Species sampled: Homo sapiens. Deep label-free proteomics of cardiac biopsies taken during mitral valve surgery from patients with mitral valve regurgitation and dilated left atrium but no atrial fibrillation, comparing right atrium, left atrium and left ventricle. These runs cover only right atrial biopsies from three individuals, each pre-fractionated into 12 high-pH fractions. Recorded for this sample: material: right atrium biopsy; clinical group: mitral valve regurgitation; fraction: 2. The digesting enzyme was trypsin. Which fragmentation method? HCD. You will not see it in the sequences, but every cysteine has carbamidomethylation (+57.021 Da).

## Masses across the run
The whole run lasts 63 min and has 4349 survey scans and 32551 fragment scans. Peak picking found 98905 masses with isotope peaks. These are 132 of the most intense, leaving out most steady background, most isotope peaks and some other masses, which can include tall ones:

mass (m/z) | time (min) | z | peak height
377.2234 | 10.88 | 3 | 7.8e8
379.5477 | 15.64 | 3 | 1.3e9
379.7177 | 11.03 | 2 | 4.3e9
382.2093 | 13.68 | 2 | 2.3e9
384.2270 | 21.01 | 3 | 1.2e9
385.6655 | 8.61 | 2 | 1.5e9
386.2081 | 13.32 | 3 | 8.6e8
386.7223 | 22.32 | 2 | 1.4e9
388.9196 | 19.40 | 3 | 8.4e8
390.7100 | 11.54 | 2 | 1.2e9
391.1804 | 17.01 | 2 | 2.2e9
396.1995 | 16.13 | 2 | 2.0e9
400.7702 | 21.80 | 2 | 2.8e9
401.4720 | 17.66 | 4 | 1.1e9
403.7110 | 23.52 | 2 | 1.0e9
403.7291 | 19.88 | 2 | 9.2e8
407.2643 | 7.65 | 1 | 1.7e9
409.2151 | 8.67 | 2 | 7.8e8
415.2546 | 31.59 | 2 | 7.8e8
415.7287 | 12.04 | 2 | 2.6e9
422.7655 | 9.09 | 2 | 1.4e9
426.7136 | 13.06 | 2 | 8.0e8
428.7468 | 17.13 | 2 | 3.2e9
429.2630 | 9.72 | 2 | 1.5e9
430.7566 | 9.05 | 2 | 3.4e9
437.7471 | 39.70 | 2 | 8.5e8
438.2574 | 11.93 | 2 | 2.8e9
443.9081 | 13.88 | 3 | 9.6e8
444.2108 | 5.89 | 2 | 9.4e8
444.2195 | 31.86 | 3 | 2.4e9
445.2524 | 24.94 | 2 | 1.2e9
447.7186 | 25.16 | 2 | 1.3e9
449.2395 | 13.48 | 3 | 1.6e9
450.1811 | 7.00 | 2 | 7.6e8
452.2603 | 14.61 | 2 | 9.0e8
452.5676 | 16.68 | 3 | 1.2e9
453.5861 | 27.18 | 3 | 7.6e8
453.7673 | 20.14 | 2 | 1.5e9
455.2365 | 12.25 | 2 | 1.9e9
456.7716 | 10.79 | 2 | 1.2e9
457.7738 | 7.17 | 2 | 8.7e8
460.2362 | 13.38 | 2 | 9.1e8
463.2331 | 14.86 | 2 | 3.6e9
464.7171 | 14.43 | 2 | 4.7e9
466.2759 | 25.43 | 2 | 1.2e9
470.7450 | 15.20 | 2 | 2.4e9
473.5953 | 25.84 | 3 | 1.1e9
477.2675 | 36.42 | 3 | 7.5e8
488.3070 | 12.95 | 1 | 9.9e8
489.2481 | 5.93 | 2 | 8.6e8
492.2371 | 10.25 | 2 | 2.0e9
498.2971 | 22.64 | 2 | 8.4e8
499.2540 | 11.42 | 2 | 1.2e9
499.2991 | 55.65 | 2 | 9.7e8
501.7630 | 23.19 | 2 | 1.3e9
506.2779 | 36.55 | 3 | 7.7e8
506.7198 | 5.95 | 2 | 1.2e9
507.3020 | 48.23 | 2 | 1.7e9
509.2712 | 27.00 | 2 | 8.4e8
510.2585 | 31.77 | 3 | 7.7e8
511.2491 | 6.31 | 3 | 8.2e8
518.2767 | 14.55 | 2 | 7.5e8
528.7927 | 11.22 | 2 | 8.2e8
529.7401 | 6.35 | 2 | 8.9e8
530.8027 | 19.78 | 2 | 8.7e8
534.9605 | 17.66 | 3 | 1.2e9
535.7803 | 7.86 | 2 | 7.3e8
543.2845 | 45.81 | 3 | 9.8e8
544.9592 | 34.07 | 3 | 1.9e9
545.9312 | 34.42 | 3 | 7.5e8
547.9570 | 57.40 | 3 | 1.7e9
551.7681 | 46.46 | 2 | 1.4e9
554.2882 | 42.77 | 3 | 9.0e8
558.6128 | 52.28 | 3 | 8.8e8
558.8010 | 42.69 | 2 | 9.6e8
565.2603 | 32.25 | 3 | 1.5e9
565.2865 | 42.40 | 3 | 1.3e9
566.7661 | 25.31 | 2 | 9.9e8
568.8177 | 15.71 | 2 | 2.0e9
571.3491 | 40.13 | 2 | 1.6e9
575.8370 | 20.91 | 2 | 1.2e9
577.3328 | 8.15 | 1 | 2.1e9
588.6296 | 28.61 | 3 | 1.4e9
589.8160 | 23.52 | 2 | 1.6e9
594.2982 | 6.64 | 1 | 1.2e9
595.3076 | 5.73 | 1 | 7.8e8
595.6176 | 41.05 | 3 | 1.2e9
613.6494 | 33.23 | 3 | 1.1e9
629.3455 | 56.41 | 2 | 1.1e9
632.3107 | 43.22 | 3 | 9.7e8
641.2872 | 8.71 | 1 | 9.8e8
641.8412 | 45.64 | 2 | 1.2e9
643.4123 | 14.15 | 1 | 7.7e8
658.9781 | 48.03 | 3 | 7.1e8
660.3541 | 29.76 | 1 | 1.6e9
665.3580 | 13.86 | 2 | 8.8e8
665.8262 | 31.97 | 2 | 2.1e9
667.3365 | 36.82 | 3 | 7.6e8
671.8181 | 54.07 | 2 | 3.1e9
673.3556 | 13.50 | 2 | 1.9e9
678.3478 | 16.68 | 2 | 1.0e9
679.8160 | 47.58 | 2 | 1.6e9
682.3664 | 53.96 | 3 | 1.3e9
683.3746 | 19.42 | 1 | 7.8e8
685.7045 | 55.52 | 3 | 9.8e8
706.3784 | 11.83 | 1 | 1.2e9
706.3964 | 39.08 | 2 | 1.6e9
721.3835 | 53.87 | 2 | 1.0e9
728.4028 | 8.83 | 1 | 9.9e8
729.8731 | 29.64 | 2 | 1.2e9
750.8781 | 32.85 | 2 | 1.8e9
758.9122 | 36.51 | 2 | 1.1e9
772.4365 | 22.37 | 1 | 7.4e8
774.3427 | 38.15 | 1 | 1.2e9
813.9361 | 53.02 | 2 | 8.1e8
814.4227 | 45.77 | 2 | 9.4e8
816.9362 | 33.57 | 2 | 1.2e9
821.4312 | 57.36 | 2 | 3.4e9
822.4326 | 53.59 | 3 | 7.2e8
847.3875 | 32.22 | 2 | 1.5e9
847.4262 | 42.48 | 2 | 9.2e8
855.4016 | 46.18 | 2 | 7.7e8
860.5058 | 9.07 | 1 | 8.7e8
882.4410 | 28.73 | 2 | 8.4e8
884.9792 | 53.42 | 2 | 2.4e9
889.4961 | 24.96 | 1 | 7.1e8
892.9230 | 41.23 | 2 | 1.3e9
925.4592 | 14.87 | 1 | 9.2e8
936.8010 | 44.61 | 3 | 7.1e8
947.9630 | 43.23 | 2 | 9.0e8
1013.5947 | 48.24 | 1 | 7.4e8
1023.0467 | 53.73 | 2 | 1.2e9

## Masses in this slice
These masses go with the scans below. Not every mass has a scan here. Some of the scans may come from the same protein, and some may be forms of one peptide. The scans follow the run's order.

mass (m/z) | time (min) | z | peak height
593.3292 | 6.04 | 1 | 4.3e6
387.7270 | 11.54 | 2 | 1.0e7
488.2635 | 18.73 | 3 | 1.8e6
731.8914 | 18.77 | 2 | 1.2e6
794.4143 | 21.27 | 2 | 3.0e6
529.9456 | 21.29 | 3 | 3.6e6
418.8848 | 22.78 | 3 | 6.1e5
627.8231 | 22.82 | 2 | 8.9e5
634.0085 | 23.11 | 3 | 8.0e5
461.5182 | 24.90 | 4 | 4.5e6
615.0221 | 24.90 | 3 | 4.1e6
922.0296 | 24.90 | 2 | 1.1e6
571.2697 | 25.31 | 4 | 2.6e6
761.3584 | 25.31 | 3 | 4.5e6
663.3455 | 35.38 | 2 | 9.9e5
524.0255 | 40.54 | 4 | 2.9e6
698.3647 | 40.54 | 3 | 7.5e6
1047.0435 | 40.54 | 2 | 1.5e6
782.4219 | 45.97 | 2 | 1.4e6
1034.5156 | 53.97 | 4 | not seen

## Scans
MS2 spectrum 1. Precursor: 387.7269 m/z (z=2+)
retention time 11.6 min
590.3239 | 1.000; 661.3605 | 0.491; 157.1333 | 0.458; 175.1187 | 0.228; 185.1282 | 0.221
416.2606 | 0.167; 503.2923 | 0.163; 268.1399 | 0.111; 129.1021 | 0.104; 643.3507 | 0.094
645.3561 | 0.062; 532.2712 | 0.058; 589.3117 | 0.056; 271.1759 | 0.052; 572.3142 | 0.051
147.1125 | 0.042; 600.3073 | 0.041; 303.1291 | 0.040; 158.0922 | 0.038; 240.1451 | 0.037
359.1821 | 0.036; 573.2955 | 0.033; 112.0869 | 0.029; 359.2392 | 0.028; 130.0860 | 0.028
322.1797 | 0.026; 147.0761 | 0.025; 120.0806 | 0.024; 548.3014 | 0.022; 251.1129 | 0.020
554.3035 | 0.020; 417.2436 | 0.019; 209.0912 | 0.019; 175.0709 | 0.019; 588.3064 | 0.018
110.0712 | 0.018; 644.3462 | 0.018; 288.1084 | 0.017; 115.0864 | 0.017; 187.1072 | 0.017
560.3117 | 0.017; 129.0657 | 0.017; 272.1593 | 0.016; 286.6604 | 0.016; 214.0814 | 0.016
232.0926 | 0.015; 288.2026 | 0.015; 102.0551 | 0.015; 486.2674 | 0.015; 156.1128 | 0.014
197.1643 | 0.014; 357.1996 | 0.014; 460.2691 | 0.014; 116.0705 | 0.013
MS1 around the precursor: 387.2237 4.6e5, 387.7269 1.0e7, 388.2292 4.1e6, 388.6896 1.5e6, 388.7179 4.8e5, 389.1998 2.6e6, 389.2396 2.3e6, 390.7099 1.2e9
Assignment: LASSGALR
Est. probability: 99%
Source protein: Ferroptosis suppressor protein 1 (AIFM2, Q9BRQ8)
Peak annotations:
Imm-R-NH3	112.0869
int(GA)	129.0657
int(SS-CO)	147.0761
a_2	157.1333
y_1-NH3	158.0922
int(SS)	175.0709
y_1	175.1187
b_2	185.1282
int(SSG-H2O)	214.0814
int(SSG)	232.0926
y_2-NH3	271.1759
b_3	272.1593
y_6-H2O++	286.6604
y_2	288.2026
int(ASSG)	303.1291
y_7-H2O++	322.1797
y_3	359.2392
y_4	416.2606
y_5-NH3	486.2674
y_5	503.2923
y_6-H2O	572.3142
y_6-NH3	573.2955
y_6	590.3239
y_7-H2O	643.3507
y_7	661.3605

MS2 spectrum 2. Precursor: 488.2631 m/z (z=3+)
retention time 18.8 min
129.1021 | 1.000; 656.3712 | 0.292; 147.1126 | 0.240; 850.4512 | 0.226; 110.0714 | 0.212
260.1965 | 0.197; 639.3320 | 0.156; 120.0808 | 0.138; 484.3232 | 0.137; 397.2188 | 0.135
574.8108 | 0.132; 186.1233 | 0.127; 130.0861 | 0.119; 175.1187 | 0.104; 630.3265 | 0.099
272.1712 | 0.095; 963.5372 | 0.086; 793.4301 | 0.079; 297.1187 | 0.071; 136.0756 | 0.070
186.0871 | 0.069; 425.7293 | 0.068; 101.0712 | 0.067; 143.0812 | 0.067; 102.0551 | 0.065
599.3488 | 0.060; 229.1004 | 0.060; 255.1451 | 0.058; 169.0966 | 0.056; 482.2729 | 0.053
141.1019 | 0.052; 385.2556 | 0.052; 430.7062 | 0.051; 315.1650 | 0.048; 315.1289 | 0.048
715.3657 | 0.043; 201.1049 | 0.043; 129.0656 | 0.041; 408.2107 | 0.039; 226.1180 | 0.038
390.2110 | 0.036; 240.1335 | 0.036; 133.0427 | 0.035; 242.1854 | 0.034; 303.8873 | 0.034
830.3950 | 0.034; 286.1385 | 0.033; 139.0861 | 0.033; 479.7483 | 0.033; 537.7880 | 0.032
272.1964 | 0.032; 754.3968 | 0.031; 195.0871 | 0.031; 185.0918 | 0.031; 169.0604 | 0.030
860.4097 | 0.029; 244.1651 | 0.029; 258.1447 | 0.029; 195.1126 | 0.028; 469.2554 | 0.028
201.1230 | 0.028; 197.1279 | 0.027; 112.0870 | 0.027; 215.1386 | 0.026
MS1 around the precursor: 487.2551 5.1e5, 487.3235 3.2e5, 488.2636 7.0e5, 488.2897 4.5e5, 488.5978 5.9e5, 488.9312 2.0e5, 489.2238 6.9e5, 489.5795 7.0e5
Assignment: GKEGQLGHGDVLPR
Est. probability: 99%
Source protein: Alsin (ALS2, Q96Q42)
Peak annotations:
Imm-Q	101.0712
Imm-E	102.0551
Imm-H	110.0714
Imm-R-NH3	112.0870
b_2-NH3	169.0966
y_1	175.1187
int(GQ)	186.0871
b_2	186.1233
int(GH)	195.0871
int(KE-H2O)	240.1335
y_2-NH3	255.1451
int(KE)	258.1447
y_2	272.1712
int(EGQ-H2O)	297.1187
int(EGQ)	315.1289
b_3	315.1650
y_3	385.2556
y_7++	397.2188
y_8++	425.7293
y_13+++	469.2554
y_9++	482.2729
y_4	484.3232
y_10-NH3++	537.7880
y_11++	574.8108
y_5	599.3488
y_12-H2O++	630.3265
y_12++	639.3320
y_6	656.3712
y_7	793.4301
y_8	850.4512
y_9	963.5372

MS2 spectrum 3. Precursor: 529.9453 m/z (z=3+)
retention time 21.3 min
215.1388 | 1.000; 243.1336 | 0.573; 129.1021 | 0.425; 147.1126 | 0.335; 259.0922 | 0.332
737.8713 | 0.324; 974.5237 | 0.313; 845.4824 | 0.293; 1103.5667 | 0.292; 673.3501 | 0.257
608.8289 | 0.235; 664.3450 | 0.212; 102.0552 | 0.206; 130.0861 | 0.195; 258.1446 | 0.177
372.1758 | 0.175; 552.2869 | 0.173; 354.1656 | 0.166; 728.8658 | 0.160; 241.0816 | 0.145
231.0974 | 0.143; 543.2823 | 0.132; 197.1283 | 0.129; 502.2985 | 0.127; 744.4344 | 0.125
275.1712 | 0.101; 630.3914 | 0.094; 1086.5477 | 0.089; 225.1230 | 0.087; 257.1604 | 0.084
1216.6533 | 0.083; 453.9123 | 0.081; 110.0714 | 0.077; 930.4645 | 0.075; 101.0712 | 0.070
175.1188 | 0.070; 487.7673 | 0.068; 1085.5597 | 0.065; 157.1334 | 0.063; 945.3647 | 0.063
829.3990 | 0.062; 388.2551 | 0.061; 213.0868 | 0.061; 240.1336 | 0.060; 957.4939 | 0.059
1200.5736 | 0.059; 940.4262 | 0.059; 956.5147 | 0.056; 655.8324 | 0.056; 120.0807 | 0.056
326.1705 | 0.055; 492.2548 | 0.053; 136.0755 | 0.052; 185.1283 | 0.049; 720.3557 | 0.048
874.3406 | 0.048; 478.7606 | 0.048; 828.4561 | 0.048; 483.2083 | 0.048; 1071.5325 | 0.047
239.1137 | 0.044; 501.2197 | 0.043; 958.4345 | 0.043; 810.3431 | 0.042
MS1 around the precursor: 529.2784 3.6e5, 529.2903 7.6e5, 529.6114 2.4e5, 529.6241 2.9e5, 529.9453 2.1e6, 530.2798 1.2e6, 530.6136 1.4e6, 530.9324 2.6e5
Assignment: IEELEETNKNLQK
Est. probability: 99%
Source protein: Filamin-A-interacting protein 1 (FILIP1, Q7Z7B0)
Peak annotations:
Imm-Q	101.0712
Imm-E	102.0552
y_1-H2O	129.1021
y_1-NH3	130.0861
y_1	147.1126
int(ET-H2O)	213.0868
a_2	215.1388
b_2-H2O	225.1230
int(ET)	231.0974
int(EE-H2O)	241.0816
b_2	243.1336
y_2-H2O	257.1604
y_2-NH3	258.1446
int(EE)	259.0922
y_2	275.1712
b_3-H2O	354.1656
b_3	372.1758
y_3	388.2551
y_8-H2O++	478.7606
y_8++	487.7673
int(EELE)	501.2197
y_4	502.2985
y_9-H2O++	543.2823
y_9++	552.2869
y_10++	608.8289
y_5	630.3914
y_11-H2O++	664.3450
y_11++	673.3501
y_12-H2O++	728.8658
y_12++	737.8713
y_6	744.4344
y_7-NH3	828.4561
y_7	845.4824
b_8-H2O	940.4262
y_8-H2O	956.5147
y_8-NH3	957.4939
b_8	958.4345
y_8	974.5237
y_9-H2O	1085.5597
y_9	1103.5667
b_10	1200.5736
y_10	1216.6533

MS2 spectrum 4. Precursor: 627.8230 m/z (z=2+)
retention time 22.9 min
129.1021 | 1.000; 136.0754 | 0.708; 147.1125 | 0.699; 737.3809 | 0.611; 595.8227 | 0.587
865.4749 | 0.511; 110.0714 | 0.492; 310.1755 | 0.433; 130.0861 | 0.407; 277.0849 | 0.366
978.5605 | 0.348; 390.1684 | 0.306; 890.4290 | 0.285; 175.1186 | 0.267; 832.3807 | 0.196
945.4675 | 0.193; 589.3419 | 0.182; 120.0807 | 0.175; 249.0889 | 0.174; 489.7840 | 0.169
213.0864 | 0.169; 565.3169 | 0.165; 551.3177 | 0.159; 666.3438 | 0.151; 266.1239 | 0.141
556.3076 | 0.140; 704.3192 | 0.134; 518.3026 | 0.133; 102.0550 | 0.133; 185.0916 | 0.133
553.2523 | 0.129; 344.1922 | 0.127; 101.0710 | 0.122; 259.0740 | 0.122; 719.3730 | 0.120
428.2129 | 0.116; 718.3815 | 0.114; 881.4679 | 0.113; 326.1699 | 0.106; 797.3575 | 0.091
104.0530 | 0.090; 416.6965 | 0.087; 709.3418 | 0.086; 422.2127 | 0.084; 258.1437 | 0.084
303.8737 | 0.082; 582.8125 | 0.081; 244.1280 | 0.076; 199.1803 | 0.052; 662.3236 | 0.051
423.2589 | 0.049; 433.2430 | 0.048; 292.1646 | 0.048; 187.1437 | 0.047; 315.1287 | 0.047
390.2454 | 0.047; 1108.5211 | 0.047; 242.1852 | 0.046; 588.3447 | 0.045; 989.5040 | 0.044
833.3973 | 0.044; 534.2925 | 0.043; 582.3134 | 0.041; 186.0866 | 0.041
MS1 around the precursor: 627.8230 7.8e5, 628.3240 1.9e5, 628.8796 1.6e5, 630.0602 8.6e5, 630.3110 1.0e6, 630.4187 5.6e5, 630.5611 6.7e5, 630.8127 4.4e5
Assignment: M(ox)ELKADQLYK
Est. probability: 99%
Source protein: Pyruvate dehydrogenase E1 component subunit alpha, somatic form, mitochondrial (PDHA1, P08559) (or a close relative)
Peak annotations:
Imm-Q	101.0710
Imm-E	102.0550
Imm-M	104.0530
y_1-H2O	129.1021
y_1-NH3	130.0861
Imm-Y	136.0754
y_1	147.1125
b_2-CH4SO	213.0864
int(LK)	242.1852
a_2	249.0889
b_2-H2O	259.0740
b_2	277.0849
y_2-H2O	292.1646
y_2	310.1755
int(ADQ)	315.1287
b_3-CH4SO	326.1699
b_3	390.1684
b_7++	416.6965
y_3	423.2589
int(ADQL)	428.2129
y_7++	433.2430
y_8++	489.7840
y_4-NH3	534.2925
y_4	551.3177
precursor-CH4SO++	595.8227
y_5	666.3438
y_6-H2O	719.3730
y_6	737.3809
b_7	832.3807
y_7	865.4749
b_8-CH4SO	881.4679
b_8	945.4675
y_8	978.5605

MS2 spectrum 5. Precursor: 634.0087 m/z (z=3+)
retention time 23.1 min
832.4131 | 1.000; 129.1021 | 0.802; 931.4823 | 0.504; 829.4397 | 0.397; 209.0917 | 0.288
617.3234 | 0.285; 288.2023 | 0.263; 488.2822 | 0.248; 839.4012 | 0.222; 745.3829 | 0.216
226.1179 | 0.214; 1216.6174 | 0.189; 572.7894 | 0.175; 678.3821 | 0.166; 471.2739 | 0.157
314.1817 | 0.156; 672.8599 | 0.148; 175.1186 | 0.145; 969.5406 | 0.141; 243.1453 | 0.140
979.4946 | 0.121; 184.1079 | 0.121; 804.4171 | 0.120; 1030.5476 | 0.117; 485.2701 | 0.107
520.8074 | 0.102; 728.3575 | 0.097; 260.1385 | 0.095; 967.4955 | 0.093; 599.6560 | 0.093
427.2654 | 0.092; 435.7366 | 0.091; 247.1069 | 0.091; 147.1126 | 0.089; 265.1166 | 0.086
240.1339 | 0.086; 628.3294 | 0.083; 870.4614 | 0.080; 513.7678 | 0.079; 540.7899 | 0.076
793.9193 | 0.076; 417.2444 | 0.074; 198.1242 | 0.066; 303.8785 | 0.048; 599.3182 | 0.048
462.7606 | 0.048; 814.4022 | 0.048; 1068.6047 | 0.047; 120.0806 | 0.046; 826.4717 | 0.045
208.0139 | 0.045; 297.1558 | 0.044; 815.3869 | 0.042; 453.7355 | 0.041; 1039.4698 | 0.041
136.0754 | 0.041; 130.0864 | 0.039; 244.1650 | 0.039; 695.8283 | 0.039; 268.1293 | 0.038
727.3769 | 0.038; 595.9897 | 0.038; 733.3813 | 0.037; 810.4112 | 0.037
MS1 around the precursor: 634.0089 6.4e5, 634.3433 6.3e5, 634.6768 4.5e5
Assignment: NKAIEKGEVVSQEAELR
Est. probability: 99%
Source protein: Filamin-A-interacting protein 1 (FILIP1, Q7Z7B0)
Peak annotations:
y_1	175.1186
b_2-NH3	226.1179
b_2	243.1453
y_2	288.2023
b_3-NH3	297.1558
b_3	314.1817
y_3	417.2444
b_4	427.2654
b_8++	435.7366
b_9++	485.2701
y_4	488.2822
y_16+++	595.9897
y_5-H2O	599.3182
y_5	617.3234
precursor-NH3+++	628.3294
y_12++	672.8599
y_6-H2O	727.3769
y_6-NH3	728.3575
b_14-H2O++	733.3813
y_6	745.3829
y_14++	793.9193
y_7-H2O	814.4022
y_7-NH3	815.3869
y_15++	829.4397
y_7	832.4131
b_8	870.4614
y_8	931.4823
b_9	969.5406
y_9	1030.5476
b_10	1068.6047
y_11	1216.6174

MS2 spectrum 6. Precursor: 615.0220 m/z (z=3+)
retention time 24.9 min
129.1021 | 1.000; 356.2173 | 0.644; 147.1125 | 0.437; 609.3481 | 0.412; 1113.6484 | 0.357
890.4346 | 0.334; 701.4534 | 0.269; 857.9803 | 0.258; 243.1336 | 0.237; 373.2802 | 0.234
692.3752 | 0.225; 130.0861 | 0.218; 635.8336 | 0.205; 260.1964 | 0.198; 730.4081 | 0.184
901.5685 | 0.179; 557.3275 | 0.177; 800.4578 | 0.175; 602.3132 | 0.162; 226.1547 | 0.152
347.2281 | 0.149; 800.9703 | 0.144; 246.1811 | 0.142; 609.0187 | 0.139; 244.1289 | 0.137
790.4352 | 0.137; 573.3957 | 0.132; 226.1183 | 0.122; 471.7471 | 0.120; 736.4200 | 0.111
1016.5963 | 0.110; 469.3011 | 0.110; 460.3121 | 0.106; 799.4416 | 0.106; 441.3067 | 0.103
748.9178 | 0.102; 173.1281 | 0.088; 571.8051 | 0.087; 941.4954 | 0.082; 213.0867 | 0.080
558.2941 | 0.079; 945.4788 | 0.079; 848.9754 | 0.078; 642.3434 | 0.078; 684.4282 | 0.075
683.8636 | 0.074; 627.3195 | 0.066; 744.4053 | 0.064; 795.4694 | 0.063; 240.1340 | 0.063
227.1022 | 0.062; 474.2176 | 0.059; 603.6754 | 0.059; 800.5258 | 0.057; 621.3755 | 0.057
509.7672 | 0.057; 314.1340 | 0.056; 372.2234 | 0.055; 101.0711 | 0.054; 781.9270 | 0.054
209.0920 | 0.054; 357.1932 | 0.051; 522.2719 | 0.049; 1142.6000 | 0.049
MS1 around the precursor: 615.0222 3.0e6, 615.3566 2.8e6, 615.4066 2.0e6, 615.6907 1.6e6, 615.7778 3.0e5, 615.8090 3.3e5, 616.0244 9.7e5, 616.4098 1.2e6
Assignment: KDKTEKPDTVQLLTVK
Est. probability: 99%
Source protein: A-kinase anchor protein 12 (AKAP12, Q02952)
Peak annotations:
Imm-Q	101.0711
y_1-H2O	129.1021
y_1-NH3	130.0861
y_1	147.1125
int(PD)	213.0867
b_2-H2O	226.1183
int(KP)	226.1547
b_2-NH3	227.1022
b_2	244.1289
y_2	246.1811
int(PDT)	314.1340
y_3	347.2281
b_6-NH3++	357.1932
b_3	372.2234
y_4	460.3121
b_8++	471.7471
int(DKTE)	474.2176
b_9++	522.2719
y_10++	557.3275
b_10++	571.8051
y_5	573.3957
b_5	602.3132
precursor-H2O+++	609.0187
precursor-NH3+++	609.3481
y_11++	621.3755
b_11-NH3++	627.3195
b_11++	635.8336
b_12-NH3++	683.8636
y_6-NH3	684.4282
b_12++	692.3752
y_6	701.4534
b_6	730.4081
y_13++	736.4200
b_13++	748.9178
b_14-H2O++	790.4352
b_14++	799.4416
y_7	800.5258
b_15++	848.9754
y_15++	857.9803
y_8	901.5685
y_9	1016.5963
y_10	1113.6484
b_10	1142.6000

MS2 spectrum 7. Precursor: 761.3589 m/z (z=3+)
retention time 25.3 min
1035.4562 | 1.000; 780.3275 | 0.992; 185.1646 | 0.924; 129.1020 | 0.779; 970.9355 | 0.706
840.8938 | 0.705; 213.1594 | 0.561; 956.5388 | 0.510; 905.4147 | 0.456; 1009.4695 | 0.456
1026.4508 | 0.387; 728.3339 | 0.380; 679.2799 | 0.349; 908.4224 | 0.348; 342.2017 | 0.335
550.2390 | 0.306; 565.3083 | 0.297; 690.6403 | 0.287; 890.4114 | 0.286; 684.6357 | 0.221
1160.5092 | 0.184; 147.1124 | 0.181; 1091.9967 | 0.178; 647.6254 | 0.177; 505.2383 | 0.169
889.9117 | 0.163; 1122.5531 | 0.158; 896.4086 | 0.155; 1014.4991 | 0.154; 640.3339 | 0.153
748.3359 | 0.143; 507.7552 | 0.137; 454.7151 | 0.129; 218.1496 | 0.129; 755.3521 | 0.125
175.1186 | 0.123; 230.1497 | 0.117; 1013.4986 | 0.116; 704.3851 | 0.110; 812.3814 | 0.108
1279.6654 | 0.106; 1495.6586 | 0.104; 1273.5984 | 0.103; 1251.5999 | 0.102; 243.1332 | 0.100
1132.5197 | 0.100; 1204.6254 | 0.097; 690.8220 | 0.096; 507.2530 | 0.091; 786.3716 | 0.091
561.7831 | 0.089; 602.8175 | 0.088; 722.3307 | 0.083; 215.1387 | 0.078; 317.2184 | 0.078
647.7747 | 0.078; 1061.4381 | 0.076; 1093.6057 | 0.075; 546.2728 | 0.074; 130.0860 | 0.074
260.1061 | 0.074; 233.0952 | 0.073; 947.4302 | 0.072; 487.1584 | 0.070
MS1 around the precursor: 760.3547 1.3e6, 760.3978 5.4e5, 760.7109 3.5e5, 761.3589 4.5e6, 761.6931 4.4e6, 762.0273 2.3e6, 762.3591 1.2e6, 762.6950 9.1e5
Assignment: VLEMEGKDEEITKTESQCR
Est. probability: 99%
Source protein: Filamin-A-interacting protein 1 (FILIP1, Q7Z7B0)
Peak annotations:
y_1	175.1186
a_2	185.1646
b_2	213.1594
int(IT)	215.1387
int(TK)	230.1497
int(LE)	243.1332
b_3	342.2017
y_7++	454.7151
y_8++	505.2383
y_4	550.2390
y_9++	561.7831
y_16+++	647.6254
y_5	679.2799
y_17+++	690.6403
y_11++	690.8220
y_18+++	728.3339
y_12++	748.3359
precursor-H2O+++	755.3521
y_6	780.3275
y_13++	812.3814
y_14++	840.8938
y_7-H2O	890.4114
y_15-H2O++	896.4086
y_15++	905.4147
y_7	908.4224
y_16++	970.9355
y_8	1009.4695
y_17-H2O++	1026.4508
y_17++	1035.4562
y_18++	1091.9967
y_9	1122.5531
a_10	1132.5197
b_10	1160.5092
y_10	1251.5999
b_11	1273.5984
y_12	1495.6586

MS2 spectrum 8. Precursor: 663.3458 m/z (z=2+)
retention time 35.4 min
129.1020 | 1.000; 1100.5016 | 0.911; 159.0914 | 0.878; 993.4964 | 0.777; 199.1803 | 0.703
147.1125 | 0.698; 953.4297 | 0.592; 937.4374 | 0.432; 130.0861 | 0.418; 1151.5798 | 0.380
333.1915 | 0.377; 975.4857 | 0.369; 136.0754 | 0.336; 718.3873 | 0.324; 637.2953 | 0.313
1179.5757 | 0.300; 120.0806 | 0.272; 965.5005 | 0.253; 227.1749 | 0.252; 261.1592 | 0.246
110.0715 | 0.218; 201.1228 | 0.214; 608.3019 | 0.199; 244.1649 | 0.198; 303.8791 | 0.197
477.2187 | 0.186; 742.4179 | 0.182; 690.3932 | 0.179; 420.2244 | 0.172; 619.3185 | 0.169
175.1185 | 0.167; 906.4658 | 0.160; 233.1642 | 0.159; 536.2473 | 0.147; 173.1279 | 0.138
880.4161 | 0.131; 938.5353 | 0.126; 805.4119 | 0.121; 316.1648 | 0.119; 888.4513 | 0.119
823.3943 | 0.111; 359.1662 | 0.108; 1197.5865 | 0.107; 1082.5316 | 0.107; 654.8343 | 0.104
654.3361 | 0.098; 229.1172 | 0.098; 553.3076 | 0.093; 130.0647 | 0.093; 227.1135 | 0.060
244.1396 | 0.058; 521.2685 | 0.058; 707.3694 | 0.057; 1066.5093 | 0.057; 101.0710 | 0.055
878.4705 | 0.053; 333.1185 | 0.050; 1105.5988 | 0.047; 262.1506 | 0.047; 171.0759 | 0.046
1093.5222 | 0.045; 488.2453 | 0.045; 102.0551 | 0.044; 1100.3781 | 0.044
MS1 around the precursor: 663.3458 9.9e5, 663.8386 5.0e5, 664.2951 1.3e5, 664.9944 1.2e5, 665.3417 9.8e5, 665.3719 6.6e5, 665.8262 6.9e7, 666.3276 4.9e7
Assignment: SRDLFVSTSWK
Est. probability: 99%
Source protein: Ferroptosis suppressor protein 1 (AIFM2, Q9BRQ8)
Peak annotations:
Imm-F	120.0806
y_1-H2O	129.1020
y_1-NH3	130.0861
y_1	147.1125
Imm-W	159.0914
int(DL-CO)	201.1228
b_2-NH3	227.1135
int(DL)	229.1172
int(LF-CO)	233.1642
b_2	244.1396
int(LF)	261.1592
y_2-NH3	316.1648
y_2	333.1915
b_3	359.1662
y_3	420.2244
b_9-H2O++	488.2453
y_4	521.2685
y_5	608.3019
b_5	619.3185
precursor-H2O++	654.3361
precursor-NH3++	654.8343
a_6	690.3932
y_6	707.3694
b_6	718.3873
b_7	805.4119
a_8	878.4705
b_8-H2O	888.4513
b_8	906.4658
a_9	965.5005
b_9-H2O	975.4857
b_9	993.4964
a_10	1151.5798
b_10	1179.5757

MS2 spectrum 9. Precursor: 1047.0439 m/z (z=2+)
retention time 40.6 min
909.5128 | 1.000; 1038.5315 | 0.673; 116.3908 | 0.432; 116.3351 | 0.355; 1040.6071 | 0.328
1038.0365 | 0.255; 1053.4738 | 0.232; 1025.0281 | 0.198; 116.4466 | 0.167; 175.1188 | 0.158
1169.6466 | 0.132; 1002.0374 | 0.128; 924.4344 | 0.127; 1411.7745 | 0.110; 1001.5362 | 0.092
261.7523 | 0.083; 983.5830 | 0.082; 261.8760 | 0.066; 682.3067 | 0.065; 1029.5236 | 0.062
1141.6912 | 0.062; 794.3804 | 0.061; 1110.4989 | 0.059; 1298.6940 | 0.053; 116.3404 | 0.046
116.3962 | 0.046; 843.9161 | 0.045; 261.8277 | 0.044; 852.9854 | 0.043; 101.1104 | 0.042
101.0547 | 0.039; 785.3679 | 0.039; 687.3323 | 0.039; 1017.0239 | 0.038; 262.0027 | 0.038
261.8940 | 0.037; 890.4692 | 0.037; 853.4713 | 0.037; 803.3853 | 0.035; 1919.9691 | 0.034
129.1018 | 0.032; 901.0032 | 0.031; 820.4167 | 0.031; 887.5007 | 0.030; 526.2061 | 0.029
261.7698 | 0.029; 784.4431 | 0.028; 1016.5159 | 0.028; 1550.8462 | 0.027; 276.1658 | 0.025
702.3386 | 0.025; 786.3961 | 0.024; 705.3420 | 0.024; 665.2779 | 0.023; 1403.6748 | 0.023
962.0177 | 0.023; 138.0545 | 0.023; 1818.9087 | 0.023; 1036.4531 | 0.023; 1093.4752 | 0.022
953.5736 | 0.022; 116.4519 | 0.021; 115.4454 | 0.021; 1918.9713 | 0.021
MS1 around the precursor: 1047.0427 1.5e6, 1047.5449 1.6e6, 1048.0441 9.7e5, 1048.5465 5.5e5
Assignment: CDLHRLEEGPPVTTVLTR
Est. probability: 99%
Source protein: Pyruvate dehydrogenase E1 component subunit alpha, somatic form, mitochondrial (PDHA1, P08559)
Peak annotations:
y_1	175.1188
y_2	276.1658
b_4	526.2061
b_5-NH3	665.2779
b_5	682.3067
b_12++	702.3386
y_14++	784.4431
b_14-H2O++	794.3804
b_14++	803.3853
b_15-H2O++	843.9161
y_16-NH3++	901.0032
y_16++	909.5128
b_7	924.4344
y_9	983.5830
b_8-NH3	1036.4531
precursor-H2O++	1038.0365
precursor-NH3++	1038.5315
y_10	1040.6071
b_8	1053.4738
b_9-NH3	1093.4752
b_9	1110.4989
y_11	1169.6466
y_12	1298.6940
b_12	1403.6748
y_13	1411.7745
y_14-NH3	1550.8462
b_17	1918.9713
b_17 M+1	1919.9691

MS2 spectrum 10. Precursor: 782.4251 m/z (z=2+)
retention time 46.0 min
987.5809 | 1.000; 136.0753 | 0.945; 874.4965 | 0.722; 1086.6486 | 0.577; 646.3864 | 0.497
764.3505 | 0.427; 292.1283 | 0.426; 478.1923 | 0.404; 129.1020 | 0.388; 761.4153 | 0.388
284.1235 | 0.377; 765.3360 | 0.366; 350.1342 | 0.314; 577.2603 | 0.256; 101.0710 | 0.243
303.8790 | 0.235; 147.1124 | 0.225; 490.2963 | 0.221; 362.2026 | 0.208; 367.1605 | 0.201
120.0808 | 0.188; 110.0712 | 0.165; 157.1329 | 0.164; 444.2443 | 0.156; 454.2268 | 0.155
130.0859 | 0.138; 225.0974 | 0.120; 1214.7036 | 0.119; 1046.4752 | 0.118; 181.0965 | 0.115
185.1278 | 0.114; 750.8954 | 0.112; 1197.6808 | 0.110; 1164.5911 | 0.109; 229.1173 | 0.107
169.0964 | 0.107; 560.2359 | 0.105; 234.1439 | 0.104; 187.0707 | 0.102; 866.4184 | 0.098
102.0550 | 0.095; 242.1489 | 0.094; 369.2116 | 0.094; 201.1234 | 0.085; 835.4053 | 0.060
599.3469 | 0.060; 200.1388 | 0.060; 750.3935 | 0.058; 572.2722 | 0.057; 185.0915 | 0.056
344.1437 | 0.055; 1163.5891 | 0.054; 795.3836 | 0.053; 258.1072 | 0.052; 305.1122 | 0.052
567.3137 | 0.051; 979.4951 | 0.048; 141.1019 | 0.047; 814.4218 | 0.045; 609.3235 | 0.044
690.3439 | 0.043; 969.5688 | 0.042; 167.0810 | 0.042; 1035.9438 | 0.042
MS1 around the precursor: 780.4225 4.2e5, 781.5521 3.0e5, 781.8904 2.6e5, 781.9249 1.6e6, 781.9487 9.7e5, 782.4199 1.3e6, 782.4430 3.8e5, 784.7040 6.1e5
Assignment: DAYQVILDGVKGGTK
Est. probability: 99%
Source protein: Apoptosis inhibitor 5 (API5, Q9BZZ5)
Peak annotations:
Imm-Q	101.0710
y_1-H2O	129.1020
y_1-NH3	130.0859
Imm-Y	136.0753
y_1	147.1124
b_2	187.0707
int(LD-CO)	201.1234
int(LD)	229.1173
int(YQ)	292.1283
b_3	350.1342
y_4	362.2026
b_4	478.1923
y_5	490.2963
b_5-NH3	560.2359
b_5	577.2603
y_12-NH3++	599.3469
y_7	646.3864
b_6	690.3439
y_8	761.4153
y_9	874.4965
y_10-H2O	969.5688
y_10	987.5809
y_11	1086.6486
y_12-NH3	1197.6808
y_12	1214.7036

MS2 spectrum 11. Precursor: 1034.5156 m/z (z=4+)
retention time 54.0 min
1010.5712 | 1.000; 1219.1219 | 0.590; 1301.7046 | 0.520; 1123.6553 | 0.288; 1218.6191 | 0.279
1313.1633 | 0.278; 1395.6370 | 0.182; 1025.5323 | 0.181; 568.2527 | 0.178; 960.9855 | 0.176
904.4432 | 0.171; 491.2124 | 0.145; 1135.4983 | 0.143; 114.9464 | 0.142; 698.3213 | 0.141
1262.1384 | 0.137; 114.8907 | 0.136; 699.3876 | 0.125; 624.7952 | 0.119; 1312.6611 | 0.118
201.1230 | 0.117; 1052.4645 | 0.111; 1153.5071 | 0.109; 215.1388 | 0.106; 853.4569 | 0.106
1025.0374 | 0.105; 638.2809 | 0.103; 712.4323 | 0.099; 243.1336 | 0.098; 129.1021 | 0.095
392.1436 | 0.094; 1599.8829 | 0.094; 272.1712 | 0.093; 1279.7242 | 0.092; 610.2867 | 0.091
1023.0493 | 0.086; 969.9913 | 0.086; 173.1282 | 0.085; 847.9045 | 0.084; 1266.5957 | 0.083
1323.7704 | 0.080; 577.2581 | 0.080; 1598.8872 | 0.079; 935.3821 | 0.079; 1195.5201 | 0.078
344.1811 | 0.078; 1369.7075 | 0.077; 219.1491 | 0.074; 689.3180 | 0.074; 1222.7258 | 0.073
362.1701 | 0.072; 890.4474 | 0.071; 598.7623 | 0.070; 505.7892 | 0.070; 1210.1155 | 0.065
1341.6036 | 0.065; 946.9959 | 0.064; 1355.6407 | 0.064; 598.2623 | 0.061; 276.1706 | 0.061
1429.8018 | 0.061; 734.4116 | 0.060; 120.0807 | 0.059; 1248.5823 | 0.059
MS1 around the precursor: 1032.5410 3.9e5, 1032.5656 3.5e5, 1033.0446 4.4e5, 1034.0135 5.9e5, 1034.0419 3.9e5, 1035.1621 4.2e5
Assignment: VTPDHENSTATLEITSPTSEEFFSSTTVIPTLGNQKPR via the M+3 peak
Est. probability: 90%
Source protein: Filamin-A-interacting protein 1 (FILIP1, Q7Z7B0)
Peak annotations:
Imm-F	120.0807
a_2	173.1282
b_2	201.1230
int(TL)	215.1388
int(LE)	243.1336
y_2	272.1712
int(TLE)	344.1811
b_9++	491.2124
y_9++	505.7892
b_11-H2O++	568.2527
b_11++	577.2581
b_12-H2O++	624.7952
b_13-H2O++	689.3180
b_13++	698.3213
y_6	699.3876
y_9	1010.5712
b_10	1052.4645
y_10	1123.6553
b_11-H2O	1135.4983
b_11	1153.5071
y_22-NH3++	1210.1155
y_22++	1218.6191
y_22++ M+1	1219.1219
y_11	1222.7258
b_12-H2O	1248.5823
y_23++	1262.1384
b_12	1266.5957
y_24++	1312.6611
y_24++ M+1	1313.1633
y_12	1323.7704
b_13	1395.6370
y_15	1598.8872
y_15 M+1	1599.8829

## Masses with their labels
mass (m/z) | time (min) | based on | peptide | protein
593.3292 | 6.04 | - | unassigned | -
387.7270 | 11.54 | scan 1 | LASSGALR | AIFM2
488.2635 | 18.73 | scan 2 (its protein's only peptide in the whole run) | GKEGQLGHGDVLPR | ALS2 (rests on one peptide)
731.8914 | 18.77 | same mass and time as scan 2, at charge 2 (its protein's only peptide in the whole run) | GKEGQLGHGDVLPR | ALS2 (rests on one peptide)
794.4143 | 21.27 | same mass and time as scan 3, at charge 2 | IEELEETNKNLQK | FILIP1
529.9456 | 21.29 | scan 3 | IEELEETNKNLQK | FILIP1
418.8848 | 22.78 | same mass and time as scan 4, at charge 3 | M(ox)ELKADQLYK | PDHA1 (or a close relative)
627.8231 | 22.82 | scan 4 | M(ox)ELKADQLYK | PDHA1 (or a close relative)
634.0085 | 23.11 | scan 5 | NKAIEKGEVVSQEAELR | FILIP1
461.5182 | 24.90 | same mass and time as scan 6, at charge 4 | KDKTEKPDTVQLLTVK | AKAP12
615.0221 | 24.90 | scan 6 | KDKTEKPDTVQLLTVK | AKAP12
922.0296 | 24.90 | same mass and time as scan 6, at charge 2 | KDKTEKPDTVQLLTVK | AKAP12
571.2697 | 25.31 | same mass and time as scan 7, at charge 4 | VLEMEGKDEEITKTESQCR | FILIP1
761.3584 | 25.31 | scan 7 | VLEMEGKDEEITKTESQCR | FILIP1
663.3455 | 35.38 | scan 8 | SRDLFVSTSWK | AIFM2
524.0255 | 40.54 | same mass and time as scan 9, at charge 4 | CDLHRLEEGPPVTTVLTR | PDHA1
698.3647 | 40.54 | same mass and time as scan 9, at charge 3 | CDLHRLEEGPPVTTVLTR | PDHA1
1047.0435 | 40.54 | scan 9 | CDLHRLEEGPPVTTVLTR | PDHA1
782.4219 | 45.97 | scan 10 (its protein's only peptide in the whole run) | DAYQVILDGVKGGTK | API5 (rests on one peptide)
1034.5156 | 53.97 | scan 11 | VTPDHENSTATLEITSPTSEEFFSSTTVIPTLGNQKPR via the M+3 peak | FILIP1

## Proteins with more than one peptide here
- Scans 1 and 8: 2 peptides of Ferroptosis suppressor protein 1 (AIFM2, Q9BRQ8). These scans cover residues 260-267 and 356-366 of its 373 residues.
- Scans 3, 5, 7 and 11: 4 peptides of Filamin-A-interacting protein 1 (FILIP1, Q7Z7B0). These scans cover residues 342-354, 387-405, 691-707 and 914-951 of its 1213 residues.
- Scans 4 and 9: 2 peptides of Pyruvate dehydrogenase E1 component subunit alpha, somatic form, mitochondrial (PDHA1, P08559). These scans cover residues 41-58 and 74-83 of its 390 residues. 1 of the peptides could also come from a close relative.